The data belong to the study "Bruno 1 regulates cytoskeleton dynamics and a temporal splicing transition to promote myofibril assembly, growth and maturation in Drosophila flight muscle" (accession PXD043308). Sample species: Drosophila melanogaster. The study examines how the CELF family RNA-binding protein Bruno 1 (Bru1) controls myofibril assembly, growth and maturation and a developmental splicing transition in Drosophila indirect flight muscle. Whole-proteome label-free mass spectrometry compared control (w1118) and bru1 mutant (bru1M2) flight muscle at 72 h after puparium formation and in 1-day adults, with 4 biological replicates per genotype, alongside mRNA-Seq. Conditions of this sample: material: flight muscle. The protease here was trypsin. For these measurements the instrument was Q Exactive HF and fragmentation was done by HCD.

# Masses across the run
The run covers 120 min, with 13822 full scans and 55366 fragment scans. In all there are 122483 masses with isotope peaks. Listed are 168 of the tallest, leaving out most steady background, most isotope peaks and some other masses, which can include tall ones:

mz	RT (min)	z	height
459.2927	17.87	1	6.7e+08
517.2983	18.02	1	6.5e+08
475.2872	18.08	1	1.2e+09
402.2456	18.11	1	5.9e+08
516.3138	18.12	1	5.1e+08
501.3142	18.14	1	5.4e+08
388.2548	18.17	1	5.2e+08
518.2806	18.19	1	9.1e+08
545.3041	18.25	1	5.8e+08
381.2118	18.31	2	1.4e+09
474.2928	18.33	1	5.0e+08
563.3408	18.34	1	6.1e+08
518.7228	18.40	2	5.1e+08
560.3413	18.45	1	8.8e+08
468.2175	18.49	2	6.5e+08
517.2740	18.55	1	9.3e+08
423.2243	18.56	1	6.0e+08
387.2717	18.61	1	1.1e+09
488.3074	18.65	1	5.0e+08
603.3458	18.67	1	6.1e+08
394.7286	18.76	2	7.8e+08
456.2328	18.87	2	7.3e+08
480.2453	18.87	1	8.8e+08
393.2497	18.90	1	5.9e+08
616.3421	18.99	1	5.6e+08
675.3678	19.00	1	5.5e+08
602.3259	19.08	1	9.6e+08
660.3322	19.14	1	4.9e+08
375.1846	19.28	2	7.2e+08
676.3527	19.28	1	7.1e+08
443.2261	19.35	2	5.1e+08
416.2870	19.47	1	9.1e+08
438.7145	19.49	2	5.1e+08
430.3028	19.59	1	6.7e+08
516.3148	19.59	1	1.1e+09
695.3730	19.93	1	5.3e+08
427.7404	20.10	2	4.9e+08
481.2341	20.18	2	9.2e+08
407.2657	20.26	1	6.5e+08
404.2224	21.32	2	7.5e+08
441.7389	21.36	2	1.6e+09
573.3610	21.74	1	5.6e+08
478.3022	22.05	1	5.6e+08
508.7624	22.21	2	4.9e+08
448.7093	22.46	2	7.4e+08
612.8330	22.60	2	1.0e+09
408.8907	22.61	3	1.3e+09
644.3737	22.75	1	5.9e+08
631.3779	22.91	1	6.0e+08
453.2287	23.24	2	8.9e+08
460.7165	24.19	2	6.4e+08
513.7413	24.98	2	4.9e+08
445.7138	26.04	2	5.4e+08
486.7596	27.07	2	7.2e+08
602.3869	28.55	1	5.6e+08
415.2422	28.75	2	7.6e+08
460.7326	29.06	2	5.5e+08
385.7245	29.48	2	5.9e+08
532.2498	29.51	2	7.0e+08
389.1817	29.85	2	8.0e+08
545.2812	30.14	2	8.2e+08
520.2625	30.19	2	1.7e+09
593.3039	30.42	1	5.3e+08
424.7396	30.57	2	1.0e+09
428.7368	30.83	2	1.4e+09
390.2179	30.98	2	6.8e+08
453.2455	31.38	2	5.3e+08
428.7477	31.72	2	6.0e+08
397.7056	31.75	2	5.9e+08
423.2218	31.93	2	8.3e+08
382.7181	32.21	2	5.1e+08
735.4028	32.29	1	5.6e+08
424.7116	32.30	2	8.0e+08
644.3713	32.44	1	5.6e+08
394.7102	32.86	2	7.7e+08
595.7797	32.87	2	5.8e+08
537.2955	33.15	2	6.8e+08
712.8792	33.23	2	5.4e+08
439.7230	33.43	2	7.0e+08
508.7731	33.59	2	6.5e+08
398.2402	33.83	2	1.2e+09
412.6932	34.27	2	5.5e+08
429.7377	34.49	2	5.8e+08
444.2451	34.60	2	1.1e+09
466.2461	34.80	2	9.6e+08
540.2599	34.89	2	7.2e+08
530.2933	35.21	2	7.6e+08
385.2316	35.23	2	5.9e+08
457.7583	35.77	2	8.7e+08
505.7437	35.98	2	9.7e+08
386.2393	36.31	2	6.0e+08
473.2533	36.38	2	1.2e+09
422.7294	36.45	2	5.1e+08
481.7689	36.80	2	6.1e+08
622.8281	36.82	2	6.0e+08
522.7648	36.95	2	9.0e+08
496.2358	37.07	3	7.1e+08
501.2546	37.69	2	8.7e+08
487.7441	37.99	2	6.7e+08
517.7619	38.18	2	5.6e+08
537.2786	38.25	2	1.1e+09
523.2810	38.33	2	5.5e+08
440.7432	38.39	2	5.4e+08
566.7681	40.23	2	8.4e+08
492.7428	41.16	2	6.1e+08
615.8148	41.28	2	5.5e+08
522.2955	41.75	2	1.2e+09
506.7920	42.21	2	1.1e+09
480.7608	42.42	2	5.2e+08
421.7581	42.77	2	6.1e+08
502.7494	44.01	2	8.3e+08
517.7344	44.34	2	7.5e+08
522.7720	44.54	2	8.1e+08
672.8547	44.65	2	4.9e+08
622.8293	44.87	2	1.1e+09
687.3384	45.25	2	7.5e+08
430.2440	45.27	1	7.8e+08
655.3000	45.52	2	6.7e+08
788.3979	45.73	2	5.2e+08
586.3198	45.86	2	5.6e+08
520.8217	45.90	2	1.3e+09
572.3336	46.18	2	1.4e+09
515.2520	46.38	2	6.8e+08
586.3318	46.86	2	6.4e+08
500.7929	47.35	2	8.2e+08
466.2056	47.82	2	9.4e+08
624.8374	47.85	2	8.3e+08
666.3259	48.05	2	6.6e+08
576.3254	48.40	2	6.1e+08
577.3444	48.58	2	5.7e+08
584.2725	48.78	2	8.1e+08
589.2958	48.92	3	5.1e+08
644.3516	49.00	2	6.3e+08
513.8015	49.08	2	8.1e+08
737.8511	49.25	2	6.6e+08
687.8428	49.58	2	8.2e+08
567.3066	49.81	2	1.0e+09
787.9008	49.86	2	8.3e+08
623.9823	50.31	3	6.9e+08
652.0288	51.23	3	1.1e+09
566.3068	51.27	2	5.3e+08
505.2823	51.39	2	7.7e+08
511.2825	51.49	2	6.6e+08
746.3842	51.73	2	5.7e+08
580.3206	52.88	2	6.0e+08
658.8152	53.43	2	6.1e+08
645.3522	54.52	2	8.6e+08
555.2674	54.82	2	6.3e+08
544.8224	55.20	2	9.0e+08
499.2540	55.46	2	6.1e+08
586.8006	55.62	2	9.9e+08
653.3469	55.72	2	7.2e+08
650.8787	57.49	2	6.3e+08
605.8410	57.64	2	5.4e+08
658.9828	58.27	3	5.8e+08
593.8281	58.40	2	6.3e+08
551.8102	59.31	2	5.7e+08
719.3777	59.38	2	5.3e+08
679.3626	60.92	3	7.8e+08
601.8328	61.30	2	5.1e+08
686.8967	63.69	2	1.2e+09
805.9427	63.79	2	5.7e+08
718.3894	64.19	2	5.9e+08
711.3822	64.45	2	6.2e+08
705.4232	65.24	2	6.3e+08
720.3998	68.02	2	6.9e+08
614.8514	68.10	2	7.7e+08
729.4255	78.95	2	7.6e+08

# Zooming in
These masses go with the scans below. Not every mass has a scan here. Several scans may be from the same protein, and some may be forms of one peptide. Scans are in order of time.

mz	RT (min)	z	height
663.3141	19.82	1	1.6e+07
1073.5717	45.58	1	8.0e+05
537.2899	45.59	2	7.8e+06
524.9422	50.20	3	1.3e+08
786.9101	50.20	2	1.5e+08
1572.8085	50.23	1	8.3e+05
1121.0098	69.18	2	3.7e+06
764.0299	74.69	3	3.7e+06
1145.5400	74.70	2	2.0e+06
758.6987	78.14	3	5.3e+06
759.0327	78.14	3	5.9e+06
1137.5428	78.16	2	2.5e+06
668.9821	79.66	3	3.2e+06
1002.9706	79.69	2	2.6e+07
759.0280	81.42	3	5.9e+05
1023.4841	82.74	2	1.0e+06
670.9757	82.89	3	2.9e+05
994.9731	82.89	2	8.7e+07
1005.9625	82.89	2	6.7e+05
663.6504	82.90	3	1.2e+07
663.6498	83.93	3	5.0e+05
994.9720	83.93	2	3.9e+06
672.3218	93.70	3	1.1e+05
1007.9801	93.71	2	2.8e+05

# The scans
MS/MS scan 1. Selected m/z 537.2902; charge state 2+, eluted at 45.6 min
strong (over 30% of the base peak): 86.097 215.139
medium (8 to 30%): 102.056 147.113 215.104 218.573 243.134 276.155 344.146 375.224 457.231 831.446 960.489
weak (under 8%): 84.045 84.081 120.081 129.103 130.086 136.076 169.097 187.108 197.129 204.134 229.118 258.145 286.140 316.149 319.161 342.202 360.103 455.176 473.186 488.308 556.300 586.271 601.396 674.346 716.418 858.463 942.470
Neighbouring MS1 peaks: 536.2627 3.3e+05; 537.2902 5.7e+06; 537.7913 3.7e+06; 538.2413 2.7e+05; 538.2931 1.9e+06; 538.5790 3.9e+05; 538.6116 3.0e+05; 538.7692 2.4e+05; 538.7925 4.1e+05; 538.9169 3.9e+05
Ranking:
1. LEDDLIVEK - very high
Annotation:
147.113,y1
276.155,y2
375.224,y3
488.308,y4
601.396,y5
716.418,y6
831.446,y7
960.489,y8
243.134,b2
473.186,b4
586.271,b5
129.103,y1-H2O
130.086,y1-NH3
258.145,y2-H2O
942.470,y8-H2O
455.176,b4-H2O
215.139,a2
229.118,int. DL
342.202,int. DLI
344.146,int. DDL
360.103,int. EDD
457.231,int. DDLI
84.045,E-H2O immonium
84.081,K-NH3 immonium
86.097,L/I immonium
102.056,E immonium

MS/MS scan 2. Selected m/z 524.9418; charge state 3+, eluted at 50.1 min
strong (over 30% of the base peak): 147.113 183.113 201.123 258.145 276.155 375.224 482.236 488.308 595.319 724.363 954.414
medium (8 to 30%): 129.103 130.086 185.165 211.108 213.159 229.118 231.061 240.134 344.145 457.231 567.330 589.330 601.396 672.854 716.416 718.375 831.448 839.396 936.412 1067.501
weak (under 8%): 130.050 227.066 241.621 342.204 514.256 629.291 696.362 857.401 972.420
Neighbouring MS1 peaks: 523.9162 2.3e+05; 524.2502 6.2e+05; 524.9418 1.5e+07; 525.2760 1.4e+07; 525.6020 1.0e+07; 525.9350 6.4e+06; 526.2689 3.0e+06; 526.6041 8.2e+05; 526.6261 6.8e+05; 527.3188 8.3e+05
Against scan 1, the neutral mass is about 499.24 Da heavier. Recurring here: scan 1's y1, y2, y3, y4, y5, y6 and y7. Shifted by that mass: that scan's b4 to 972.420 (b8 here).
Ranking:
1. EVDRLEDDLIVEK - very high
Annotation:
147.113,y1
276.155,y2
375.224,y3
488.308,y4
601.396,y5
716.416,y6
831.448,y7
672.854,y11++
229.118,b2
344.145,b3
857.401,b7
972.420,b8
129.103,y1-H2O
130.086,y1-NH3
258.145,y2-H2O
211.108,b2-H2O
482.236,b4-H2O
241.621,b4-H2O++
595.319,b5-H2O
724.363,b6-H2O
839.396,b7-H2O
954.414,b8-H2O
1067.501,b9-H2O
201.123,a2
185.165,int. IV-CO
213.159,int. IV
231.061,int. DD
342.204,int. DLI
457.231,int. DDLI

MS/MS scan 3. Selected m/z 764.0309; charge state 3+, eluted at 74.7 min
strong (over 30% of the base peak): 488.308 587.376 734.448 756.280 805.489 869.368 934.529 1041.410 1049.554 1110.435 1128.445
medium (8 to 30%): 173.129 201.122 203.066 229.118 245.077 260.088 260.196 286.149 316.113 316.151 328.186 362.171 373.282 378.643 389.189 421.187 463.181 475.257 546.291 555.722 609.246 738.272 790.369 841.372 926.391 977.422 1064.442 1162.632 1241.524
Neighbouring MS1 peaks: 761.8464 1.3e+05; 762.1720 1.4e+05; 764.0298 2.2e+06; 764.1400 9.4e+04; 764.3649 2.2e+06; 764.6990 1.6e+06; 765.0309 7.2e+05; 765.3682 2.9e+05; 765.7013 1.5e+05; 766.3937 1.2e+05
Ranking:
1. ERYC(cam)M(ox)IGDSLDEAFVDLIK - very high
Annotation:
260.196,y2
373.282,y3
488.308,y4
587.376,y5
734.448,y6
805.489,y7
934.529,y8
1049.554,y9
1162.632,y10
286.149,b2
609.246,b4
756.280,b5
378.643,b5++
869.368,b6
926.391,b7
1041.410,b8
1128.445,b9
1241.524,b10
738.272,b5-H2O
977.422,b8-CH4SO
1064.442,b9-CH4SO
1110.435,b9-H2O
555.722,b9-H2O++
841.372,a6
173.129,int. SL-CO
201.122,int. SL
203.066,int. DS
229.118,int. LD
245.077,int. DE
260.088,int. GDS
316.113,int. DEA
316.151,int. DSL
328.186,int. VDL
362.171,int. FVD
463.181,int. DEAF
475.257,int. FVDL

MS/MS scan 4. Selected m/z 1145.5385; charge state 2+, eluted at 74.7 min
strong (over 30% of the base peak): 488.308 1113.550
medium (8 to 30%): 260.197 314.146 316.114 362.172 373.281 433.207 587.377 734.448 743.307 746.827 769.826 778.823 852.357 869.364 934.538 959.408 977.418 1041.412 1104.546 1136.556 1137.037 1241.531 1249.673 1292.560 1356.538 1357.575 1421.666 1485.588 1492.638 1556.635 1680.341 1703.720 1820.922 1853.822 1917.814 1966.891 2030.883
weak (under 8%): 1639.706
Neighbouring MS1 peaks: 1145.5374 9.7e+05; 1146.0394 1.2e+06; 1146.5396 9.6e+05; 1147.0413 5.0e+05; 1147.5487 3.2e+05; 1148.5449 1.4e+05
Same neutral mass as scan 3, in a different charge state and at about the same time. Recurring here: that scan's b8, b10, y2, y3, y4, y5, y6 and y8.
Ranking:
1. ERYC(cam)M(ox)IGDSLDEAFVDLIK - very high
Annotation:
260.197,y2
373.281,y3
488.308,y4
587.377,y5
734.448,y6
934.538,y8
1249.673,y11
869.364,b6
1041.412,b8
1241.531,b10
1485.588,b12
743.307,b12++
1556.635,b13
778.823,b13++
1703.720,b14
852.357,b14++
1917.814,b16
959.408,b16++
2030.883,b17
977.418,b8-CH4SO
1292.560,b11-CH4SO
1492.638,b13-CH4SO
769.826,b13-H2O++
1639.706,b14-CH4SO
1966.891,b17-CH4SO
1137.037,precursor-NH3++
316.114,int. DEA
362.172,int. FVD
433.207,int. AFVD

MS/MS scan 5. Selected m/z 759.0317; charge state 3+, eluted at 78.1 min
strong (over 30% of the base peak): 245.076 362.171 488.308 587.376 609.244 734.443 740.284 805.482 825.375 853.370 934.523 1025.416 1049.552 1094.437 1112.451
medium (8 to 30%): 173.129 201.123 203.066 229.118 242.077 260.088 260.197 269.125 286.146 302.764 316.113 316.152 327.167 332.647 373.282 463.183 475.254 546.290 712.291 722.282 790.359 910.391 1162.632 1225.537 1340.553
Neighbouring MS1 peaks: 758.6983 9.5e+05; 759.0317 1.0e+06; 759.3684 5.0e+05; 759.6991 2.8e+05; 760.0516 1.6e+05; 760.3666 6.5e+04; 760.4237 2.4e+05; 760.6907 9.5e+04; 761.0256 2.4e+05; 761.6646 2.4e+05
Ranking:
1. ERYC(cam)MIGDSLDEAFVDLIK at M+1 - very high
Annotation:
260.197,y2
373.282,y3
488.308,y4
587.376,y5
734.443,y6
805.482,y7
934.523,y8
1049.552,y9
1162.632,y10
609.244,b4
740.284,b5
853.370,b6
910.391,b7
1025.416,b8
1112.451,b9
1225.537,b10
1340.553,b11
269.125,b2-NH3
722.282,b5-H2O
1094.437,b9-H2O
712.291,a5
825.375,a6
173.129,int. SL-CO
201.123,int. SL
203.066,int. DS
229.118,int. LD
242.077,int. GDS-H2O
245.076,int. DE
260.088,int. GDS
316.113,int. DEA
316.152,int. DSL
362.171,int. FVD
463.183,int. DEAF
475.254,int. FVDL

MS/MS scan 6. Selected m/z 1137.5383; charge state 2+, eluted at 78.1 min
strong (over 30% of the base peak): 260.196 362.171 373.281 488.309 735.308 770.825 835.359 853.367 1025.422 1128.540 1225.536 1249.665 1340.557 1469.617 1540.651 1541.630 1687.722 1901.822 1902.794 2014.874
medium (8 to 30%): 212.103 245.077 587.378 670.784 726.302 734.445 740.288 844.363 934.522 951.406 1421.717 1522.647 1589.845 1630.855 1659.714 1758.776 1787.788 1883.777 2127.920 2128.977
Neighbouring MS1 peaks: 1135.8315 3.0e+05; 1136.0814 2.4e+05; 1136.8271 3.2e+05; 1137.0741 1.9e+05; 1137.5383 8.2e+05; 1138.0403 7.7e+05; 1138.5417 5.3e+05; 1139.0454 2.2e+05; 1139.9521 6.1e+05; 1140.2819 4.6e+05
Compared with scan 4, the neutral mass is about 16.00 Da lighter. Recurring here: that scan's y2, y3, y4, y5, y6, y8 and y11. Moved by the same mass, divided by the ion's charge: scan 4's b6 to 853.367, b8 to 1025.422, b10 to 1225.536, b12 to 1469.617, b12++ to 735.308.
Ranking:
1. ERYC(cam)MIGDSLDEAFVDLIK - very high
Annotation:
260.196,y2
373.281,y3
488.309,y4
587.378,y5
734.445,y6
934.522,y8
1249.665,y11
1421.717,y13
740.288,b5
853.367,b6
1025.422,b8
1225.536,b10
1340.557,b11
670.784,b11++
1469.617,b12
735.308,b12++
1540.651,b13
770.825,b13++
1687.722,b14
844.363,b14++
1901.822,b16
951.406,b16++
2014.874,b17
835.359,b6-H2O
726.302,b12-H2O++
1522.647,b13-H2O
1883.777,b16-H2O
1659.714,a14
1128.540,precursor-H2O++
245.077,int. DE
362.171,int. FVD

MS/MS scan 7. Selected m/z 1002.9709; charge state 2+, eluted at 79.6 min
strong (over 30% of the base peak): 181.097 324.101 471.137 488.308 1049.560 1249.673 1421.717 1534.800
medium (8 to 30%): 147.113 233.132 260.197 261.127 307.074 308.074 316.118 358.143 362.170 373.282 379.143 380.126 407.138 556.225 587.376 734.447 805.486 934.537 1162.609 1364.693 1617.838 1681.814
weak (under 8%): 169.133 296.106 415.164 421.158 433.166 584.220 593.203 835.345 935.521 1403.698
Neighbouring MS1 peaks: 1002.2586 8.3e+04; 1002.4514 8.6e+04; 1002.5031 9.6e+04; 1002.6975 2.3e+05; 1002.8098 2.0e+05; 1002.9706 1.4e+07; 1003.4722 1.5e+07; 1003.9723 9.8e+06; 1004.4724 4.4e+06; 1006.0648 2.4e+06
Compared with scan 4, the neutral mass is about 285.14 Da lighter. Recurring here: that scan's y2, y3, y4, y5, y6 and y11. Moved by the same mass: scan 4's b6 to 584.220 (b4 here).
Ranking:
1. YC(cam)M(ox)IGDSLDEAFVDLIK - very high
Annotation:
147.113,y1
260.197,y2
373.282,y3
488.308,y4
587.376,y5
734.447,y6
805.486,y7
1049.560,y9
1249.673,y11
1364.693,y12
1421.717,y13
1534.800,y14
324.101,b2
471.137,b3
584.220,b4
1403.698,y13-H2O
1617.838,y15-CH4SO
407.138,b3-CH4SO
296.106,a2
556.225,a4
233.132,int. M(ox)I-CO
261.127,int. M(ox)I
308.074,int. C(cam)M(ox)
362.170,int. FVD
421.158,int. C(cam)M(ox)I

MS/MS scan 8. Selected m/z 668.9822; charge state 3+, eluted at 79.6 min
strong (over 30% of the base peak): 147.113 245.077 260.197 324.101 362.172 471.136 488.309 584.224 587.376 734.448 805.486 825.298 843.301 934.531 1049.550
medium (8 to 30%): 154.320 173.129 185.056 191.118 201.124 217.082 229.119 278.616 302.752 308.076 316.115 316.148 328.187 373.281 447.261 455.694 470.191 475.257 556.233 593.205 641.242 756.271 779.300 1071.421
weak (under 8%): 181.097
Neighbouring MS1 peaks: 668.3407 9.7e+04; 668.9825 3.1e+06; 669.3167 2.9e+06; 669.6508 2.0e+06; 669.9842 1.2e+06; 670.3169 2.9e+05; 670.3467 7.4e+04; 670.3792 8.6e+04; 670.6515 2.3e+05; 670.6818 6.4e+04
Same neutral mass as scan 7, in a different charge state and at about the same time. Shared peaks include scan 7's y1, y2, y3, y4, y5, y6, y7 and y9.
Ranking:
1. YC(cam)M(ox)IGDSLDEAFVDLIK - very high
Annotation:
147.113,y1
260.197,y2
373.281,y3
488.309,y4
587.376,y5
734.448,y6
805.486,y7
934.531,y8
1049.550,y9
324.101,b2
471.136,b3
584.224,b4
641.242,b5
756.271,b6
843.301,b7
1071.421,b9
779.300,b7-CH4SO
825.298,b7-H2O
173.129,int. SL-CO
201.124,int. SL
217.082,int. DE-CO
229.119,int. LD
245.077,int. DE
308.076,int. C(cam)M(ox)
316.115,int. DEA
328.187,int. VDL
362.172,int. FVD
475.257,int. FVDL

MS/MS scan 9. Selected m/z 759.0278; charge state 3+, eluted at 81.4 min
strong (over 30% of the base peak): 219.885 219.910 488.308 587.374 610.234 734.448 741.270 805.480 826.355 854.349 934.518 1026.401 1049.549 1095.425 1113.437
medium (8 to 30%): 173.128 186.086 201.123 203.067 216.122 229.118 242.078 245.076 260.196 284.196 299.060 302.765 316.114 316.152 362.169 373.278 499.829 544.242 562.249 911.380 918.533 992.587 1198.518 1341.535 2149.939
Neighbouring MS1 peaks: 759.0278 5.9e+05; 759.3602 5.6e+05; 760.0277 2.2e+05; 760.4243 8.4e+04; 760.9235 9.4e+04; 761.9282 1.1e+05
Ranking: not identified

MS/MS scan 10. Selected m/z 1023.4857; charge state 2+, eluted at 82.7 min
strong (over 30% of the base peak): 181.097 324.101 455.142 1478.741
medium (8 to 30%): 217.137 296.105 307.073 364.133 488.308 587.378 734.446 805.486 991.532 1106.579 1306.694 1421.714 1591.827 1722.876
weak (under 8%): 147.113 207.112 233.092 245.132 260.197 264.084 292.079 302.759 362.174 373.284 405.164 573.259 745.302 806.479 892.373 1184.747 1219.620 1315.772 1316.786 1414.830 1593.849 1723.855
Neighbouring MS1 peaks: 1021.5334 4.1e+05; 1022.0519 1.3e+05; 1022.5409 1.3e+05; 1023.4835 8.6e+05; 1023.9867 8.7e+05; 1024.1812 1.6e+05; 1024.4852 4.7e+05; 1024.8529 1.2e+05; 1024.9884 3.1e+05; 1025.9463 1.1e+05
Compared with scan 7, this peptide measures about 41.03 Da heavier. Shared peaks include that scan's b2, y1, y2, y3, y4, y5, y6 and y7.
Ranking:
1. YC(cam)MIGDSLDE(cam)AFVDLIK - moderate
Annotation:
147.113,y1
260.197,y2
373.284,y3
488.308,y4
587.378,y5
734.446,y6
805.486,y7
1106.579,y9
1306.694,y11
1421.714,y12
1478.741,y13
1591.827,y14
1722.876,y15
324.101,b2
455.142,b3
296.105,a2
217.137,int. MI-CO
245.132,int. MI
264.084,int. C(cam)M-CO
292.079,int. C(cam)M
362.174,int. FVD
405.164,int. C(cam)MI

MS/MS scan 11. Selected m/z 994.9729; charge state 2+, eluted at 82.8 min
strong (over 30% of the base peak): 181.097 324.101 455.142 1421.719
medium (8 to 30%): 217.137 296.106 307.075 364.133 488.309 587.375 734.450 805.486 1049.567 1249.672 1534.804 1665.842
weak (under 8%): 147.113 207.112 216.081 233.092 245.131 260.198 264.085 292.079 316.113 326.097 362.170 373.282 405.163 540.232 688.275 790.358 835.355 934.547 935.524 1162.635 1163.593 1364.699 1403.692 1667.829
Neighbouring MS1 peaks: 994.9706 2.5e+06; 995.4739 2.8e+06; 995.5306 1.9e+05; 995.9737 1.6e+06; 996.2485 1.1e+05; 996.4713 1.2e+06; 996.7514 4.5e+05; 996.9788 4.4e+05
Relative to scan 8, the neutral mass is about 15.99 Da lighter. Shared peaks include that scan's b2, y1, y2, y3, y4, y5, y6 and y7. Moved by the same mass: that scan's b3 to 455.142.
Ranking:
1. YC(cam)MIGDSLDEAFVDLIK - very high
Annotation:
147.113,y1
260.198,y2
373.282,y3
488.309,y4
587.375,y5
734.450,y6
805.486,y7
1162.635,y10
1249.672,y11
1364.699,y12
1421.719,y13
1534.804,y14
1665.842,y15
324.101,b2
455.142,b3
296.106,a2
217.137,int. MI-CO
245.131,int. MI
264.085,int. C(cam)M-CO
292.079,int. C(cam)M
316.113,int. DEA
362.170,int. FVD
405.163,int. C(cam)MI

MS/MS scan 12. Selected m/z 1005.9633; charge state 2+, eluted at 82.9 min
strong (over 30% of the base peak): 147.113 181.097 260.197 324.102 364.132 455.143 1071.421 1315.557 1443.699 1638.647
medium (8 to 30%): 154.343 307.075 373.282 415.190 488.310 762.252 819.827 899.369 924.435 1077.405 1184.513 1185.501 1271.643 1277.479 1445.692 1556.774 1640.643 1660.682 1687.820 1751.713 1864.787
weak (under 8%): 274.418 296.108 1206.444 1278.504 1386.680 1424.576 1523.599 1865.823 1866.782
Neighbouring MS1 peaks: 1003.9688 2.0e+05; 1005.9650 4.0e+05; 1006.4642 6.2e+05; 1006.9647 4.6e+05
Against scan 11, the neutral mass is about 21.98 Da heavier. Shared peaks include that scan's b2, b3, y1, y2, y3 and y4. Shifted by that mass: that scan's y12 to 1386.680, y13 to 1443.699, y14 to 1556.774, y15 to 1687.820.
Ranking:
1. YC(cam)MIGDSLDEAFVDLIK + a sodium ion in place of a proton (+21.982 Da) (site open) - high
Annotation:
147.113,y1
260.197,y2
373.282,y3
488.310,y4
1386.680,y12
1443.699,y13
1556.774,y14
1687.820,y15
924.435,y16++
324.102,b2
455.143,b3
762.252,b6
1077.405,b9
1206.444,b10
1277.479,b11
1523.599,b13
1638.647,b14
1751.713,b15
1864.787,b16
296.108,a2

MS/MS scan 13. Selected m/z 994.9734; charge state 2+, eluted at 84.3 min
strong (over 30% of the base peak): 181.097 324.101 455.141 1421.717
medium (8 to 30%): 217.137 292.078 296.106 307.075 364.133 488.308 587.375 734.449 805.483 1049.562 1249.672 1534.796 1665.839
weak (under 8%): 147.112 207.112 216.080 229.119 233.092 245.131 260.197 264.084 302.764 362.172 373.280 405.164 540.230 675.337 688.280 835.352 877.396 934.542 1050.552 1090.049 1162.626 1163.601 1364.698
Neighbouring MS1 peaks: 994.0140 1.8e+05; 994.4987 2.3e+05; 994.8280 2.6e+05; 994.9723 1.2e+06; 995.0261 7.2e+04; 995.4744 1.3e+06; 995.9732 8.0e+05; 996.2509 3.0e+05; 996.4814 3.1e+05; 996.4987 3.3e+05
The same precursor as scan 11. Recurring here: that scan's y6, y7, y10, y11, y12, y13, y14 and y15.
Ranking:
1. YC(cam)MIGDSLDEAFVDLIK - very high
Annotation:
147.112,y1
260.197,y2
373.280,y3
488.308,y4
587.375,y5
734.449,y6
805.483,y7
1049.562,y9
1162.626,y10
1249.672,y11
1364.698,y12
1421.717,y13
1534.796,y14
1665.839,y15
324.101,b2
455.141,b3
296.106,a2
217.137,int. MI-CO
229.119,int. LD
245.131,int. MI
264.084,int. C(cam)M-CO
292.078,int. C(cam)M
362.172,int. FVD
405.164,int. C(cam)MI

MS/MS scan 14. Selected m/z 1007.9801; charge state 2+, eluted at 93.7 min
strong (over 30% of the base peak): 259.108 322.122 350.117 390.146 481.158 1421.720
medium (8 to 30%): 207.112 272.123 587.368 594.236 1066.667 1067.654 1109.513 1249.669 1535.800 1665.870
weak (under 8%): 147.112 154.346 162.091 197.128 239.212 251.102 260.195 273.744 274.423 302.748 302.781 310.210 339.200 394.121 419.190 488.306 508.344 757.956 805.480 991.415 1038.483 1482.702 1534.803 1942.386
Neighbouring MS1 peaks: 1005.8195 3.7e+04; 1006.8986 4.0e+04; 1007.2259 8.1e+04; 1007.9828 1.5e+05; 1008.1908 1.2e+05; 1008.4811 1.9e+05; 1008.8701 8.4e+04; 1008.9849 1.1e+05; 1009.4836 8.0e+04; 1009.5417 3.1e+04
Relative to scan 13, this peptide measures about 26.01 Da heavier. Recurring here: scan 13's y2, y4, y5, y7, y11, y13, y14 and y15. Moved by the same mass: scan 13's b2 to 350.117, b3 to 481.158.
Ranking:
1. (+26)-YC(cam)MIGDSLDEAFVDLIK - high
Annotation:
147.112,y1
260.195,y2
488.306,y4
587.368,y5
805.480,y7
1249.669,y11
1421.720,y13
1534.803,y14
1665.870,y15
350.117,b2
481.158,b3
594.236,b4
162.091,a1
322.122,a2
1535.800,y14 iso1

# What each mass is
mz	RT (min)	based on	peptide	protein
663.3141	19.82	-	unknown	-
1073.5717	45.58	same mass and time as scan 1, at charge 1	LEDDLIVEK	Tm1
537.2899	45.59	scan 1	LEDDLIVEK	Tm1
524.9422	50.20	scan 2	EVDRLEDDLIVEK	Tm1
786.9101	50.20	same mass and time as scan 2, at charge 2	EVDRLEDDLIVEK	Tm1
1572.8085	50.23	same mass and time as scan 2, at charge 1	EVDRLEDDLIVEK	Tm1
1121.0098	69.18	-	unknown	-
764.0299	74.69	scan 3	ERYC(cam)M(ox)IGDSLDEAFVDLIK	Tm1
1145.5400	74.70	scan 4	ERYC(cam)M(ox)IGDSLDEAFVDLIK	Tm1
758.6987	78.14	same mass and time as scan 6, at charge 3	ERYC(cam)MIGDSLDEAFVDLIK	Tm1
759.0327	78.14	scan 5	ERYC(cam)MIGDSLDEAFVDLIK at M+1	Tm1
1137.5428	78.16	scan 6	ERYC(cam)MIGDSLDEAFVDLIK	Tm1
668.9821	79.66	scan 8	YC(cam)M(ox)IGDSLDEAFVDLIK	Tm1
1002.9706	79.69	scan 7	YC(cam)M(ox)IGDSLDEAFVDLIK	Tm1
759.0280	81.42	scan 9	unknown	-
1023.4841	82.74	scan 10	YC(cam)MIGDSLDE(cam)AFVDLIK (uncertain)	Tm1, if the peptide is right
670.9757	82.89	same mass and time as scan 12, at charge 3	YC(cam)MIGDSLDEAFVDLIK plus a sodium ion in place of a proton (+21.982 Da), site not determined	Tm1
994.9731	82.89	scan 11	YC(cam)MIGDSLDEAFVDLIK	Tm1
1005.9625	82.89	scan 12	YC(cam)MIGDSLDEAFVDLIK, carrying a sodium ion in place of a proton (+21.982 Da) at an undetermined site	Tm1
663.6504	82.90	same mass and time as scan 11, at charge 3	YC(cam)MIGDSLDEAFVDLIK	Tm1
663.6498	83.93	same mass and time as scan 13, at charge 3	YC(cam)MIGDSLDEAFVDLIK	Tm1
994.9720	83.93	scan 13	YC(cam)MIGDSLDEAFVDLIK	Tm1
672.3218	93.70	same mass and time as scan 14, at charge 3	(+26)-YC(cam)MIGDSLDEAFVDLIK	Tm1
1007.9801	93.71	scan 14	(+26)-YC(cam)MIGDSLDEAFVDLIK	Tm1

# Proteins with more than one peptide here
- Scans 1, 2, 3, 4, 5, 6, 7, 8, 11, 12, 13 and 14: 4 peptides of Tropomyosin-1, isoforms 33/34 (Tm1, P49455). These scans cover residues 252-283 of its 518 residues. Scan 10 may belong here too.